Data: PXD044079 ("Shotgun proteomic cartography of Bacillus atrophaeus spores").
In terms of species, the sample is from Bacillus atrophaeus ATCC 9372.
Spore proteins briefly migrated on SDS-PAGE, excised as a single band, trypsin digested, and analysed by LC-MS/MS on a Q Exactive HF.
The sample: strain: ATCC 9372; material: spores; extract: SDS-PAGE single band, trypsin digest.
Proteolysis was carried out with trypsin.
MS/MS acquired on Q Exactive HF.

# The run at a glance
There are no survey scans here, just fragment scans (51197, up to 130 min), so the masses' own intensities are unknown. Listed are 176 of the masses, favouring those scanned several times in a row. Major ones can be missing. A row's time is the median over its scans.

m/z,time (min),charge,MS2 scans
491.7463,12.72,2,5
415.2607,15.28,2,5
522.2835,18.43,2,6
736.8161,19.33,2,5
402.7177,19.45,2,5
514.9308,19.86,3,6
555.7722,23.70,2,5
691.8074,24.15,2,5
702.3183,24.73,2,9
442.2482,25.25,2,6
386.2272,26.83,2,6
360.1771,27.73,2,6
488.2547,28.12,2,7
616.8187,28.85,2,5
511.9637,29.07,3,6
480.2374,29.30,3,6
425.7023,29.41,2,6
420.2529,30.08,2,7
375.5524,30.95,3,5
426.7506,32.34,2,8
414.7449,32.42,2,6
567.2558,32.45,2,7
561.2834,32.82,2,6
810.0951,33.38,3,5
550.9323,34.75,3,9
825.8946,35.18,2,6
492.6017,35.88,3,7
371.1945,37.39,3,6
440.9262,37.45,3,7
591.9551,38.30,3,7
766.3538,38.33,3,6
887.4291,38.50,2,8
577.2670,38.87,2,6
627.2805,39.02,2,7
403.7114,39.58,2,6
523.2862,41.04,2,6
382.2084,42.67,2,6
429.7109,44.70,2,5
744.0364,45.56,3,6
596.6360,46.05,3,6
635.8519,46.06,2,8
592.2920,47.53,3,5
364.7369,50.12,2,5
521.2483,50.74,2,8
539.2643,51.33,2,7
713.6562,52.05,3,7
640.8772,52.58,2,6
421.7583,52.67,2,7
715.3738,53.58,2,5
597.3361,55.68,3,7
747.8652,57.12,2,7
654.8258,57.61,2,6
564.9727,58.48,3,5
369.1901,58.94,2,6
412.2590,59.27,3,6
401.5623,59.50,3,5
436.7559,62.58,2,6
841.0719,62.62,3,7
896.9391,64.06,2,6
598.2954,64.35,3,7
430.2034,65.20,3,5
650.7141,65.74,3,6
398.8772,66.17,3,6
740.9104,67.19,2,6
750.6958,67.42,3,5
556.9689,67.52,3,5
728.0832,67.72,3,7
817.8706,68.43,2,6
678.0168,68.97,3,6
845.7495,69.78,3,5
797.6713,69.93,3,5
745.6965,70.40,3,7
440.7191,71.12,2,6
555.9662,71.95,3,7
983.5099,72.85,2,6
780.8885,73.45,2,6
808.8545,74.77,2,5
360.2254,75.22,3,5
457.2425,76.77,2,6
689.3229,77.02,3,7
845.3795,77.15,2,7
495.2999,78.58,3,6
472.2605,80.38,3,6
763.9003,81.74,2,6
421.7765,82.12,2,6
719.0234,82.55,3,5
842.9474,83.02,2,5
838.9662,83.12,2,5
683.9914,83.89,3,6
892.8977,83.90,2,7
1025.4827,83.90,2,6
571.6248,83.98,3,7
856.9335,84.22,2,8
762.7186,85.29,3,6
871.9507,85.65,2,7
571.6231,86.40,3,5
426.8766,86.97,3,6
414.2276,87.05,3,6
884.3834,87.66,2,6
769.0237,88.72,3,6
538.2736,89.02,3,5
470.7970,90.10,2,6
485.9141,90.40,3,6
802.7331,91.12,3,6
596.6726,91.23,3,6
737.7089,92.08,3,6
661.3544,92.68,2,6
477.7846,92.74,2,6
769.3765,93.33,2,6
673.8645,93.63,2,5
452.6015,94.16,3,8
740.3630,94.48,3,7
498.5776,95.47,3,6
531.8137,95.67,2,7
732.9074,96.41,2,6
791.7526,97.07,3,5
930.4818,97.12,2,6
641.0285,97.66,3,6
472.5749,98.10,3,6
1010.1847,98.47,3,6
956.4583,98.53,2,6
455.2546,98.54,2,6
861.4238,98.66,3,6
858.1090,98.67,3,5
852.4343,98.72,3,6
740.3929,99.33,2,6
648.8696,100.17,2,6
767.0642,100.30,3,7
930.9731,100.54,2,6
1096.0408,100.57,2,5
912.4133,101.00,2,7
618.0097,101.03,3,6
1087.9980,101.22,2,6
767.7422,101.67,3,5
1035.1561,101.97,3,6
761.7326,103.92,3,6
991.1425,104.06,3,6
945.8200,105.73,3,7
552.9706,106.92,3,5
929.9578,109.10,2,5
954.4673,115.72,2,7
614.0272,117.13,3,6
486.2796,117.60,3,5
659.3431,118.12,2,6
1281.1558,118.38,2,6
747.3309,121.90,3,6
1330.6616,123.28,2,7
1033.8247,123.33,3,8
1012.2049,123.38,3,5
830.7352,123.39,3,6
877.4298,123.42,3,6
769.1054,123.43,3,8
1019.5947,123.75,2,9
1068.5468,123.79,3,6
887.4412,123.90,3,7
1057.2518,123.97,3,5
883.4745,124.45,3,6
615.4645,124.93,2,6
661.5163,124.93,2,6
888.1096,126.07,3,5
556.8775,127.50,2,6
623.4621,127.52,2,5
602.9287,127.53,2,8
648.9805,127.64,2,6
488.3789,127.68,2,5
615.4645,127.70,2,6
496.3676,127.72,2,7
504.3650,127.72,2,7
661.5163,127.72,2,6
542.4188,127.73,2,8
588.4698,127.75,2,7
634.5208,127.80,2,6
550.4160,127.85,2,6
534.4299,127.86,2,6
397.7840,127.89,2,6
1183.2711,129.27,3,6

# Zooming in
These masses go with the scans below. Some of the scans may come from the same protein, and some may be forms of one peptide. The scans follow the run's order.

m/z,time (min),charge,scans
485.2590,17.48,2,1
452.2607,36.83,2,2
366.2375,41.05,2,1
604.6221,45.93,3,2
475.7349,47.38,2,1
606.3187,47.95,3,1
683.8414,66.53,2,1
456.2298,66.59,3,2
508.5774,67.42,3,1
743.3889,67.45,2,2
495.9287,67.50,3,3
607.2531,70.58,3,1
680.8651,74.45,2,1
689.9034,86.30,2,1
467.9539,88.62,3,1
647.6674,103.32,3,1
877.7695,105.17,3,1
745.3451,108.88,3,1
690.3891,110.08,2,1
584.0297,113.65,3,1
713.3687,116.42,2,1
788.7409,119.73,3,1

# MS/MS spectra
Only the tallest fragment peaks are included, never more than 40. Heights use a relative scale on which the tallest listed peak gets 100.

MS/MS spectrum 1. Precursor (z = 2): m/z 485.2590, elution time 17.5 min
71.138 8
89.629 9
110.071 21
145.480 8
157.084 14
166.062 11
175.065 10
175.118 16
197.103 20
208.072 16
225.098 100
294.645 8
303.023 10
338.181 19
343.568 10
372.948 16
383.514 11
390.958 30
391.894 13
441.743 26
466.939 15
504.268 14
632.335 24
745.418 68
Rank 1: SHLQVTER - confident, 99%
From: PLD phosphodiesterase domain-containing protein (BATR1942_18105, A0ABM5M324)
Peak assignments: H immonium = 110.071, y1+ = 175.118, a2+ = 197.103, b2+ = 225.098, b3+ = 338.181, y7++ = 441.743, y5+ = 632.335, y6+ = 745.418

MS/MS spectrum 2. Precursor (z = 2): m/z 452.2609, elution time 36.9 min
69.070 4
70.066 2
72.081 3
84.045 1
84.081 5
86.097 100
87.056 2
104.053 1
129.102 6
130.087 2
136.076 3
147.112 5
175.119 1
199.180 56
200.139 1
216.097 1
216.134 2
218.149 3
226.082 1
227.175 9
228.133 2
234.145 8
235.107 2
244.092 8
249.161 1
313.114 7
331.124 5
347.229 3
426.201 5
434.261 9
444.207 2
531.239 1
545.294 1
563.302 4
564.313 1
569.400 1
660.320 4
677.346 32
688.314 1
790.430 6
Rank 1: IINESLSK - confident, 99%
From: Cell-division initiation protein (BATR1942_05505, A0ABN3Z7L6)
Peak assignments: E-H2O immonium = 84.045, K-NH3 immonium = 84.081, L/I immonium = 86.097, N immonium = 87.056, y1-H2O+ = 129.102, y1-NH3+ = 130.087, y1+ = 147.112, a2+ = 199.180, int IN-CO = 200.139, int NE-CO = 216.097, y2-H2O+ = 216.134, int NE-H2O = 226.082, b2+ = 227.175, int IN = 228.133, y2+ = 234.145, int NE = 244.092, int NES-H2O = 313.114, int NES = 331.124, y3+ = 347.229, y4+ = 434.261, int INES = 444.207, y5-H2O+ = 545.294, y5+ = 563.302, y6-NH3+ = 660.320, y6+ = 677.346, y7+ = 790.430

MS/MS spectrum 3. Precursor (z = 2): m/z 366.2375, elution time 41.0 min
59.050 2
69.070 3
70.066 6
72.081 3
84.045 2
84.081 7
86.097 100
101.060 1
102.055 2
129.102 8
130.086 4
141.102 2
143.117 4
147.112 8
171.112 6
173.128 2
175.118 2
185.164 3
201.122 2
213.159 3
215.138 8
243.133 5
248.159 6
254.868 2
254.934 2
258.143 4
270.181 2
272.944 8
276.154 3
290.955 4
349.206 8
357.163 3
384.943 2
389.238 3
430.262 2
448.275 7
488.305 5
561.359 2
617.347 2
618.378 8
Rank 1: LGIVTTK - confident, 99%
From: Pyrophosphatase PpaX (ppaX, A0ABN3ZEY2)
Peak assignments: V immonium = 72.081, K-NH3 immonium = 84.081, L/I immonium = 86.097, y1-H2O+ = 129.102, y1-NH3+ = 130.086, a2+ = 143.117, y1+ = 147.112, b2+ = 171.112, int VT-CO = 173.128, int IV-CO = 185.164, int VT = 201.122, int IV = 213.159, y2+ = 248.159, int GIV = 270.181, y3+ = 349.206, y4-H2O+ = 430.262, y4+ = 448.275, y5+ = 561.359, y6+ = 618.378

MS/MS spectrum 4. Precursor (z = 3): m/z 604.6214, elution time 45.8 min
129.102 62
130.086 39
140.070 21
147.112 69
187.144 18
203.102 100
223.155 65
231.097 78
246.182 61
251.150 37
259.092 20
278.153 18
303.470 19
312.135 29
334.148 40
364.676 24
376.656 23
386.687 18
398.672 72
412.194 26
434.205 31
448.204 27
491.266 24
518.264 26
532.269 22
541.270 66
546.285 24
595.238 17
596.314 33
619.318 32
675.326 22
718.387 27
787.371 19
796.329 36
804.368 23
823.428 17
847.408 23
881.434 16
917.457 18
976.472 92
Rank 1: no confident match

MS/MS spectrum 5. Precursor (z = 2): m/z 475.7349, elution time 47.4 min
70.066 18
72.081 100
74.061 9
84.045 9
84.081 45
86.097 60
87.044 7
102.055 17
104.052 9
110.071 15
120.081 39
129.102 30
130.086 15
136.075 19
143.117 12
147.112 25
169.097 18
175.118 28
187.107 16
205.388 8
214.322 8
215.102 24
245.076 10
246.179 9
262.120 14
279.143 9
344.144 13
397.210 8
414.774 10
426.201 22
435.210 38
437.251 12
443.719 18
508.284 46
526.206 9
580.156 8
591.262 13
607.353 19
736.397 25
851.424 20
Rank 1: none found
Seems to contain ions of: VDEVAYVR [z=2] - y1+ = 175.118, b2+ = 215.102, b3+ = 344.144, y3+ = 437.251, y4+ = 508.284, y5+ = 607.353, y6+ = 736.397, y7+ = 851.424

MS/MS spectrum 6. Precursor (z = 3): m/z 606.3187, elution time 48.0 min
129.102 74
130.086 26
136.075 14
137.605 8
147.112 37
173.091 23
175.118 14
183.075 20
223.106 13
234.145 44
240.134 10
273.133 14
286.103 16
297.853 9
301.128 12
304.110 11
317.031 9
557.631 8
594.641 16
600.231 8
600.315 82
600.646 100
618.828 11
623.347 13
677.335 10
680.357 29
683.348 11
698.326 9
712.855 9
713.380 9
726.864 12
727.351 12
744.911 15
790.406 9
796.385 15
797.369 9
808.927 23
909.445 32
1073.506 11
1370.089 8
Relative to scan 2, the neutral mass is about 913.43 Da heavier. The peaks in common include scan 2's y1+, y2+ and y6+.
Rank 1: EAEKNADRIINESLSK - probable, 90%
From: Cell-division initiation protein (BATR1942_05505, A0ABN3Z7L6)
Peak assignments: y1-H2O+ = 129.102, y1-NH3+ = 130.086, y1+ = 147.112, a2+ = 173.091, b2-H2O+ = 183.075, y2+ = 234.145, precursor-H2O+++ = 600.315, precursor-NH3+++ = 600.646, b11-H2O++ = 618.828, y11++ = 623.347, y6+ = 677.335, y12++ = 680.357, b12-H2O++ = 683.348, b13-H2O++ = 726.864, b13-NH3++ = 727.351, y14++ = 808.927

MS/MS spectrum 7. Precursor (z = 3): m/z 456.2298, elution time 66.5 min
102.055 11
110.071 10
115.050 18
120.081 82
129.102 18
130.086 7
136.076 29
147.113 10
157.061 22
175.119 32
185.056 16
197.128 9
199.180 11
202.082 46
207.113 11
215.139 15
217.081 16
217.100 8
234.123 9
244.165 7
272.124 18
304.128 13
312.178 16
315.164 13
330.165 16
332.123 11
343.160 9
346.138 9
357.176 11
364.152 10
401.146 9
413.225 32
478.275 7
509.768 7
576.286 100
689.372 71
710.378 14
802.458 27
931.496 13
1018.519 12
Rank 1: SNFSEIIYTHR - confident, 99%
From: PLD phosphodiesterase domain-containing protein (BATR1942_18105, A0ABM5M324)
Peak assignments: E immonium = 102.055, H immonium = 110.071, F immonium = 120.081, Y immonium = 136.076, y1+ = 175.119, b2-NH3+ = 185.056, b2+ = 202.082, y3++ = 207.113, int SE = 217.081, y2+ = 312.178, int SEI = 330.165, b3-NH3+ = 332.123, int FSE-H2O = 346.138, int FSE = 364.152, y3+ = 413.225, y8++ = 509.768, y4+ = 576.286, y5+ = 689.372, y6+ = 802.458, y7+ = 931.496, y8+ = 1018.519

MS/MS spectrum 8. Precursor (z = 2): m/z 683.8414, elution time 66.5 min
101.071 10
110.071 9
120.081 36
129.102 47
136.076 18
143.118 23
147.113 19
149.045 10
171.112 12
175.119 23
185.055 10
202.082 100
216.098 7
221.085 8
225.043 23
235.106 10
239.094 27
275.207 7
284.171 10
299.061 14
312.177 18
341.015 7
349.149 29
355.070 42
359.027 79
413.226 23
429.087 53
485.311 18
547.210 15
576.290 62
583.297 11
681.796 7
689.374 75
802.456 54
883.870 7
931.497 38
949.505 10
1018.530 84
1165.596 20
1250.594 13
Same neutral mass as scan 7, at another charge and at about the same time. Shared peaks include scan 7's y1+, y2+, y3+, y4+, y5+, y6+, y7+ and y8+.
Rank 1: SNFSEIIYTHR - confident, 99%
From: PLD phosphodiesterase domain-containing protein (BATR1942_18105, A0ABM5M324)
Peak assignments: H immonium = 110.071, F immonium = 120.081, Y immonium = 136.076, y1+ = 175.119, b2-NH3+ = 185.055, b2+ = 202.082, int FS = 235.106, y2+ = 312.177, b3+ = 349.149, y3+ = 413.226, b5-H2O+ = 547.210, y4+ = 576.290, y9++ = 583.297, y5+ = 689.374, y6+ = 802.456, y7+ = 931.497, y8+ = 1018.530, y9+ = 1165.596

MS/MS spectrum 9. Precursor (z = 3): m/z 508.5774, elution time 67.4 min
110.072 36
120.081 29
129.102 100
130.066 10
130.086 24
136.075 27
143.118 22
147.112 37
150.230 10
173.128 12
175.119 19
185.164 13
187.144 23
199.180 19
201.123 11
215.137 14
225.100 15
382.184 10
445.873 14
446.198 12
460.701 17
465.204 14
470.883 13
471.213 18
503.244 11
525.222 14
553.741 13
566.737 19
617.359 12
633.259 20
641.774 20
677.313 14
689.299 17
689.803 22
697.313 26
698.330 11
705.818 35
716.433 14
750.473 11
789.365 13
Rank 1: IGHFANIEETLNK with a calcium ion in place of two protons (+37.947 Da) (unlocalised) - possible, 40%
From: Cell-division initiation protein (BATR1942_05505, A0ABN3Z7L6), if the peptide is right
Peak assignments: H immonium = 110.072, F immonium = 120.081, y1-H2O+ = 129.102, y1-NH3+ = 130.086, a2+ = 143.118, y1+ = 147.112, b8++ = 460.701, y12+++ = 470.883, b9++ = 525.222, b10-H2O++ = 566.737, y11++ = 677.313, b12++ = 689.299, b12++ isotope = 689.803, y12-NH3++ = 697.313, y12++ = 705.818

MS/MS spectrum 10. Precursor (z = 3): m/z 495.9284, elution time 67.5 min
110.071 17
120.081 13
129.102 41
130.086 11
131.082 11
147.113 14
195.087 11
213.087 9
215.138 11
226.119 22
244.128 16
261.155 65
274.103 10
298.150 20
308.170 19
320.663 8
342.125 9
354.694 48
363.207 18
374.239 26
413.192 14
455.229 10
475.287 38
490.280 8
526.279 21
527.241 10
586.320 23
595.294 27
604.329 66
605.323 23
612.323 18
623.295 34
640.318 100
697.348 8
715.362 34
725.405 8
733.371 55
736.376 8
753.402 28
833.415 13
Rank 1: IGHFANIEETLNK - confident, 99%
From: Cell-division initiation protein (BATR1942_05505, A0ABN3Z7L6)
Peak assignments: H immonium = 110.071, F immonium = 120.081, y1-H2O+ = 129.102, y1-NH3+ = 130.086, y2++ = 131.082, y1+ = 147.113, int GH = 195.087, int TL = 215.138, y2-NH3+ = 244.128, y2+ = 261.155, b3+ = 308.170, b6++ = 320.663, y3+ = 374.239, int GHFA = 413.192, y4+ = 475.287, b5+ = 526.279, y5-H2O+ = 586.320, y5+ = 604.329, a6+ = 612.323, b6-NH3+ = 623.295, b6+ = 640.318, y6-H2O+ = 715.362, a7+ = 725.405, y6+ = 733.371, b7-NH3+ = 736.376, b7+ = 753.402

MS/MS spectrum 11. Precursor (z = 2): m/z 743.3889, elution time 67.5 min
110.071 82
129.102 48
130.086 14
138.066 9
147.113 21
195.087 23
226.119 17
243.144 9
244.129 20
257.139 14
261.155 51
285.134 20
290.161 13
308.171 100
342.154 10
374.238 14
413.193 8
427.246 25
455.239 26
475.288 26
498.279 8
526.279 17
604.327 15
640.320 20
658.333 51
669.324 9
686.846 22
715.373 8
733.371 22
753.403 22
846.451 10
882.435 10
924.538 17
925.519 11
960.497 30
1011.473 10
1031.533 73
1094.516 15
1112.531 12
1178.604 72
The same neutral mass as scan 10, at another charge and at about the same time. Recurring here: that scan's b6+, b7+, y1+, y2+, y3+, y4+, y5+ and y6+.
Rank 1: IGHFANIEETLNK - confident, 99%
From: Cell-division initiation protein (BATR1942_05505, A0ABN3Z7L6)
Peak assignments: H immonium = 110.071, y1-H2O+ = 129.102, y1-NH3+ = 130.086, y1+ = 147.113, int GH = 195.087, y2-H2O+ = 243.144, y2-NH3+ = 244.129, int HF-CO = 257.139, y2+ = 261.155, int HF = 285.134, b3-H2O+ = 290.161, b3+ = 308.171, int GHF = 342.154, y3+ = 374.238, int GHFA = 413.193, a4+ = 427.246, b4+ = 455.239, y4+ = 475.288, a5+ = 498.279, b5+ = 526.279, y5+ = 604.327, b6+ = 640.320, y11++ = 658.333, y12++ = 686.846, y6+ = 733.371, b7+ = 753.403, y7+ = 846.451, b8+ = 882.435, y8+ = 960.497, b9+ = 1011.473, y9+ = 1031.533, b10-H2O+ = 1094.516, b10+ = 1112.531, y10+ = 1178.604

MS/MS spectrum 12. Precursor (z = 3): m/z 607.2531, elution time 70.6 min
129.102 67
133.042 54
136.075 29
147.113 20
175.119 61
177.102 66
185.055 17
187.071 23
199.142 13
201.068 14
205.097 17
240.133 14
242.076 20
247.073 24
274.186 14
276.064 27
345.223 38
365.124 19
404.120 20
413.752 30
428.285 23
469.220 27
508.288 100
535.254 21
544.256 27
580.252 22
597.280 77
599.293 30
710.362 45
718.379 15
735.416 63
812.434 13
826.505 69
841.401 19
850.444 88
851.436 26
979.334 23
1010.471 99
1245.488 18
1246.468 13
Rank 1: MDAEKC[+57.0215]DEMIQMYR - confident, 99%
From: Pyrophosphatase PpaX (ppaX, A0ABN3ZEY2)
Peak assignments: C(cam) immonium = 133.042, Y immonium = 136.075, y1+ = 175.119, b2+ = 247.073, y3+ = 469.220, y4-NH3+ = 580.252, y4+ = 597.280, y5+ = 710.362, y6+ = 841.401, b8+ = 979.334, y9+ = 1245.488
Another precursor seems to contribute: GFC[+57.0215]DQVYAVR [z=2] - b2+ = 205.097, y2+ = 274.186, y3+ = 345.223, b3+ = 365.124, y4+ = 508.288, y6+ = 735.416, y8+ = 1010.471

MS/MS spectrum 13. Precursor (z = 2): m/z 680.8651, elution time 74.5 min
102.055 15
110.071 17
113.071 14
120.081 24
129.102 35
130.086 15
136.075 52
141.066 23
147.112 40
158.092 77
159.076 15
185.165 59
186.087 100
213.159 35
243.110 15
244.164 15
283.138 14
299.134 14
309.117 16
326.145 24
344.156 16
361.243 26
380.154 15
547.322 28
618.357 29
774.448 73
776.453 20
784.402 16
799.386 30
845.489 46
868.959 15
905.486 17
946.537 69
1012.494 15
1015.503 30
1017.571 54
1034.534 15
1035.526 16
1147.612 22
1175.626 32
Rank 1: NAGTATAGVAWTIK - confident, 99%
From: Pyrophosphatase PpaX (ppaX, A0ABN3ZEY2)
Peak assignments: y1-H2O+ = 129.102, y1-NH3+ = 130.086, int GT-H2O = 141.066, y1+ = 147.112, a2+ = 158.092, int GT = 159.076, b2+ = 186.087, b3+ = 243.110, b4-H2O+ = 326.145, b4+ = 344.156, y3+ = 361.243, y4+ = 547.322, y5+ = 618.357, y7+ = 774.448, y8+ = 845.489, y9+ = 946.537, y10+ = 1017.571, y12+ = 1175.626

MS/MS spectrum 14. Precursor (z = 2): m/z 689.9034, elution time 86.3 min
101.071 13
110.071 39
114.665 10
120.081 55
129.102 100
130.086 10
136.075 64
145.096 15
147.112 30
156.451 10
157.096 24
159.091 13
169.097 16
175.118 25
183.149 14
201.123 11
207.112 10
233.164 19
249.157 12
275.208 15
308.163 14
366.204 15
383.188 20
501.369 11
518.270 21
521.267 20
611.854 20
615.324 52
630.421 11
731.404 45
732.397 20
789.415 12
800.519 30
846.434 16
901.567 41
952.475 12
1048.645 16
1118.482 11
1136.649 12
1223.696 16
Rank 1: GVSSFTGLELLKK - confident, 99%
From: PLD phosphodiesterase domain-containing protein (BATR1942_18105, A0ABM5M324)
Peak assignments: F immonium = 120.081, a2+ = 129.102, y1-NH3+ = 130.086, y1+ = 147.112, b2+ = 157.096, y2+ = 275.208, y4+ = 501.369, y11++ = 611.854, y5+ = 630.421, y7+ = 800.519, y8+ = 901.567, y9+ = 1048.645

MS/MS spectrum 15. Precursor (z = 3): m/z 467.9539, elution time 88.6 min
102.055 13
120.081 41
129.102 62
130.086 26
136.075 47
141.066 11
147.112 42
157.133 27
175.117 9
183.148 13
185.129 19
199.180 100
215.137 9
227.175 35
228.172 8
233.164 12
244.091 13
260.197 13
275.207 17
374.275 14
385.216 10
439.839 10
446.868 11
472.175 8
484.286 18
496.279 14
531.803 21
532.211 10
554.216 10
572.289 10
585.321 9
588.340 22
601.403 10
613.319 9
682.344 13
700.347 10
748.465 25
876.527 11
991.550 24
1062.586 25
Rank 1: LLLGQLQTAGLFK - probable, 90%
From: Polyketide synthase (BATR1942_06405, A0ABM5LX40)
Peak assignments: F immonium = 120.081, y1-H2O+ = 129.102, y1-NH3+ = 130.086, y1+ = 147.112, a2+ = 199.180, b2+ = 227.175, y10++ = 531.803, y11++ = 588.340, b7-H2O+ = 748.465, y10+ = 1062.586

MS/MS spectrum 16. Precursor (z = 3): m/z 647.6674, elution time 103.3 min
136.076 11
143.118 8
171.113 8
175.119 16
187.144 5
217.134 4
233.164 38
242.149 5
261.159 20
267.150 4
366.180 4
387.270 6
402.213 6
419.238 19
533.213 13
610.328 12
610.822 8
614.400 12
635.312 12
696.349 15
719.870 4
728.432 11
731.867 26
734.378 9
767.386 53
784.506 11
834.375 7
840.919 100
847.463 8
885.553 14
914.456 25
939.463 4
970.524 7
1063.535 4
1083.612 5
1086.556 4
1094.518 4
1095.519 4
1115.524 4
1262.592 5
Rank 1: IFFAAGDRTDLVSEPFR - confident, 99%
From: Bromoperoxidase (BATR1942_12570, A0ABM5M079)
Peak assignments: y1+ = 175.119, a2+ = 233.164, b2+ = 261.159, int FFA = 366.180, y3-NH3+ = 402.213, y3+ = 419.238, y10++ = 610.328, y5+ = 635.312, y12++ = 696.349, y13++ = 731.867, y6+ = 734.378, y14++ = 767.386, y15++ = 840.919, y7+ = 847.463, y16++ = 914.456, y9+ = 1063.535, b10+ = 1094.518, b10+ isotope = 1095.519

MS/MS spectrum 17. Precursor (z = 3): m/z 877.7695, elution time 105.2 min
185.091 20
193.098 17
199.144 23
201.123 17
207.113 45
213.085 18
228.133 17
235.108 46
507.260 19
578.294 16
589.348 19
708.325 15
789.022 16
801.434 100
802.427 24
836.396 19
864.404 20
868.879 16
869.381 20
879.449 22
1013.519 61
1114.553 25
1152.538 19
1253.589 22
Rank 1: SFLGVNGIHAEAGYTTPDPDESLLK - possible, 60%
From: DeoR family transcriptional regulator (BATR1942_04955, A0ABN3Z8P4), if the peptide is right
Peak assignments: int PD-CO = 185.091, int SL = 201.123, a2+ = 207.113, int PD = 213.085, b2+ = 235.108, y9++ = 507.260, y5+ = 589.348, y7+ = 801.434, y9+ = 1013.519, y10+ = 1114.553

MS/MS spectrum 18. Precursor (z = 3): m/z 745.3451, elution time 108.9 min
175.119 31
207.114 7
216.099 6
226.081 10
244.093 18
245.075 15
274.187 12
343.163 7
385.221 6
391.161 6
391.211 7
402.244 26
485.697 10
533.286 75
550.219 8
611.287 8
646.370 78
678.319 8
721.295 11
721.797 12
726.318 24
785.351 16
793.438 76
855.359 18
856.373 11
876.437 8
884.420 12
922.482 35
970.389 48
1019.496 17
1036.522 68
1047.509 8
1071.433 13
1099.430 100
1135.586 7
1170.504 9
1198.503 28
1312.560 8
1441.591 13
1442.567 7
Rank 1: SFRGYDEDEVNEFLMQVR - confident, 99%
From: Cell-division initiation protein (BATR1942_05505, A0ABN3Z7L6)
Peak assignments: y1+ = 175.119, a2+ = 207.114, int NE-CO = 216.099, int NE-H2O = 226.081, int NE = 244.093, int DE = 245.075, y2+ = 274.187, int EVN = 343.163, y3-NH3+ = 385.221, int NEF = 391.161, b3+ = 391.211, y3+ = 402.244, b8++ = 485.697, y4+ = 533.286, b9++ = 550.219, b5+ = 611.287, y5+ = 646.370, b12++ = 721.295, b12++ isotope = 721.797, b6+ = 726.318, y6+ = 793.438, b7+ = 855.359, y7+ = 922.482, b8+ = 970.389, y8-NH3+ = 1019.496, y8+ = 1036.522, a9+ = 1071.433, b9+ = 1099.430, y9+ = 1135.586, a10+ = 1170.504, b10+ = 1198.503, b12+ = 1441.591

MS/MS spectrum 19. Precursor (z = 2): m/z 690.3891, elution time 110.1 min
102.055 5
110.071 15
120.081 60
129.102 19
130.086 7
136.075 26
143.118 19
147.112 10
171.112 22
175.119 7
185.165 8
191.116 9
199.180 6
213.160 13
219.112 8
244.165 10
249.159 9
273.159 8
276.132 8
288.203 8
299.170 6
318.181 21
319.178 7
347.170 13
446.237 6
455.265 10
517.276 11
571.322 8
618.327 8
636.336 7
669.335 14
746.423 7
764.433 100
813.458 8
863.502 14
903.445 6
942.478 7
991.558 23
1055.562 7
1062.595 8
Rank 1: AVFAGAVPPFLYK - confident, 99%
From: Bromoperoxidase (BATR1942_12570, A0ABM5M079)
Peak assignments: F immonium = 120.081, y1-H2O+ = 129.102, y1-NH3+ = 130.086, Y immonium = 136.075, a2+ = 143.118, y1+ = 147.112, b2+ = 171.112, int FA-CO = 191.116, int FA = 219.112, int FAG = 276.132, int AGAV = 299.170, b3+ = 318.181, int FAGA = 347.170, b5+ = 446.237, int PPFL = 455.265, b6+ = 517.276, int PPFLY = 618.327, y6+ = 764.433, y7+ = 863.502, y9+ = 991.558, y10+ = 1062.595

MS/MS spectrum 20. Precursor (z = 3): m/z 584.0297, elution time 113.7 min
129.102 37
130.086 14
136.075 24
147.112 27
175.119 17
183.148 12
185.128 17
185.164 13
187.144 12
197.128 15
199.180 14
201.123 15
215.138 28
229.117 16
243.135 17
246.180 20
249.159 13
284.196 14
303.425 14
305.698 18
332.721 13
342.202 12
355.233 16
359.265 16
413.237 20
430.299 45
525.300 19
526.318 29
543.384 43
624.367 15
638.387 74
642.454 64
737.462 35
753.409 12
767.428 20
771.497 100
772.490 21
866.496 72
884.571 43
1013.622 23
Rank 1: LPKDALVEIEVIALVK - confident, 99%
From: Translation initiation inhibitor (BATR1942_18850, A0ABM5M3H0)
Peak assignments: y1-H2O+ = 129.102, y1-NH3+ = 130.086, y1+ = 147.112, a2+ = 183.148, int AL = 185.128, int VE-CO = 201.123, int EI-CO = 215.138, int VE = 229.117, int EI = 243.135, y2+ = 246.180, int ALV = 284.196, int LVE = 342.202, y3+ = 359.265, int ALVE = 413.237, y4+ = 430.299, b5+ = 525.300, y5+ = 543.384, int PKDALV = 624.367, b6+ = 638.387, y6+ = 642.454, b7+ = 737.462, y7+ = 771.497, b8+ = 866.496, y8+ = 884.571, y9+ = 1013.622

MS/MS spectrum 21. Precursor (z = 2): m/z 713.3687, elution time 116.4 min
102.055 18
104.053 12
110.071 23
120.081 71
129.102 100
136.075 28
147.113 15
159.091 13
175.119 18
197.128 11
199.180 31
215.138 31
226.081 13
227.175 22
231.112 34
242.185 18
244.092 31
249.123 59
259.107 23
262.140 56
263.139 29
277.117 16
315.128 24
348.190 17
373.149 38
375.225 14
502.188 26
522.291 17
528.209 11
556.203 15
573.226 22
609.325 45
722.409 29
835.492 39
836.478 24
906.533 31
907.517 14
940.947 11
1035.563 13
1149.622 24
Rank 1: EFNEALLSFLKD - confident, 99%
From: Bromoperoxidase (BATR1942_12570, A0ABM5M079)
Peak assignments: a1+ = 102.055, F immonium = 120.081, int LL-CO = 199.180, int NE-H2O = 226.081, int LL = 227.175, int LK = 242.185, int NE = 244.092, a2+ = 249.123, b2-H2O+ = 259.107, y2+ = 262.140, b2+ = 277.117, int NEA = 315.128, int LSF = 348.190, b3-H2O+ = 373.149, y3+ = 375.225, b4-H2O+ = 502.188, y4+ = 522.291, b5-H2O+ = 573.226, y5+ = 609.325, y6+ = 722.409, y7+ = 835.492, y8+ = 906.533, y9+ = 1035.563, y10+ = 1149.622

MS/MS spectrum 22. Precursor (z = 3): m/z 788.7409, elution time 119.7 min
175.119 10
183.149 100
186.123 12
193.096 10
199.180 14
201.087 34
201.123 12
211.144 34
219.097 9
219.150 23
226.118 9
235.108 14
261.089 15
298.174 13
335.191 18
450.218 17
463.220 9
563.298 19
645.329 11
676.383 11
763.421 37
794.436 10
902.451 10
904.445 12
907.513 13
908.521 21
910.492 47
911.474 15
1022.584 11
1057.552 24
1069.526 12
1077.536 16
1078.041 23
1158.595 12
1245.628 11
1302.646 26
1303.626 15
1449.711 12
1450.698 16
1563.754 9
Rank 1: PISFLDKNFGSTFFSLLDSTK - confident, 99%
From: PLD phosphodiesterase domain-containing protein (BATR1942_18105, A0ABM5M324)
Peak assignments: a2+ = 183.149, int IS = 201.123, b2+ = 211.144, int SF = 235.108, b3+ = 298.174, y3+ = 335.191, y4+ = 450.218, y5+ = 563.298, b12-H2O++ = 645.329, y6+ = 676.383, y7+ = 763.421, y8+ = 910.492, y9+ = 1057.552, y19++ = 1077.536, y19++ isotope = 1078.041, y10+ = 1158.595, y11+ = 1245.628, y12+ = 1302.646, y13+ = 1449.711, y14+ = 1563.754

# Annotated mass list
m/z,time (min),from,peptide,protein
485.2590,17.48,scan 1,SHLQVTER,PLD phosphodiesterase domain-containing protein (A0ABM5M324)
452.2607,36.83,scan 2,IINESLSK,Cell-division initiation protein (A0ABN3Z7L6)
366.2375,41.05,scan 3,LGIVTTK,ppaX
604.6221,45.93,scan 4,unassigned,-
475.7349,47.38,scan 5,unassigned,-
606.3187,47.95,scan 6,EAEKNADRIINESLSK,Cell-division initiation protein (A0ABN3Z7L6)
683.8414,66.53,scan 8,SNFSEIIYTHR,PLD phosphodiesterase domain-containing protein (A0ABM5M324)
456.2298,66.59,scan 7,SNFSEIIYTHR,PLD phosphodiesterase domain-containing protein (A0ABM5M324)
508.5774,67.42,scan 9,"IGHFANIEETLNK and a calcium ion in place of two protons (+37.947 Da), position not fixed by the fragments (only a guess)","Cell-division initiation protein (A0ABN3Z7L6), if the peptide is right"
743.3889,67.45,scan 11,IGHFANIEETLNK,Cell-division initiation protein (A0ABN3Z7L6)
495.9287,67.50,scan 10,IGHFANIEETLNK,Cell-division initiation protein (A0ABN3Z7L6)
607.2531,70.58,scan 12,MDAEKC[+57.0215]DEMIQMYR,ppaX
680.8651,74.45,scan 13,NAGTATAGVAWTIK,ppaX
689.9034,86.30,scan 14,GVSSFTGLELLKK,PLD phosphodiesterase domain-containing protein (A0ABM5M324)
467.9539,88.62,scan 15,LLLGQLQTAGLFK,Polyketide synthase (A0ABM5LX40)
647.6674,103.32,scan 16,IFFAAGDRTDLVSEPFR,Bromoperoxidase (A0ABM5M079)
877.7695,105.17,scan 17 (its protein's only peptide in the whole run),SFLGVNGIHAEAGYTTPDPDESLLK (uncertain),"DeoR family transcriptional regulator (A0ABN3Z8P4), if the peptide is right (rests on one peptide)"
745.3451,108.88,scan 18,SFRGYDEDEVNEFLMQVR,Cell-division initiation protein (A0ABN3Z7L6)
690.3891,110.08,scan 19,AVFAGAVPPFLYK,Bromoperoxidase (A0ABM5M079)
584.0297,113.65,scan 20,LPKDALVEIEVIALVK,Translation initiation inhibitor (A0ABM5M3H0)
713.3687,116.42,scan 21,EFNEALLSFLKD,Bromoperoxidase (A0ABM5M079)
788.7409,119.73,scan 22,PISFLDKNFGSTFFSLLDSTK,PLD phosphodiesterase domain-containing protein (A0ABM5M324)

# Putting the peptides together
- Scans 1, 7, 8, 14 and 22: 4 peptides of PLD phosphodiesterase domain-containing protein (BATR1942_18105, A0ABM5M324). These scans cover residues 2-22, 67-79, 364-374 and 377-384 of its 405 residues.
- Scans 2, 6, 10, 11 and 18: 4 peptides of Cell-division initiation protein (BATR1942_05505, A0ABN3Z7L6). These scans cover residues 16-33, 57-69 and 95-110 of its 164 residues. Scan 9 may belong here too.
- Scans 3, 12 and 13: 3 peptides of Pyrophosphatase PpaX (ppaX, A0ABN3ZEY2). These scans cover residues 61-74, 105-111 and 177-190 of its 217 residues.
- Scans 16, 19 and 21: 3 peptides of Bromoperoxidase (BATR1942_12570, A0ABM5M079). These scans cover residues 120-132, 167-183 and 267-278 of its 278 residues.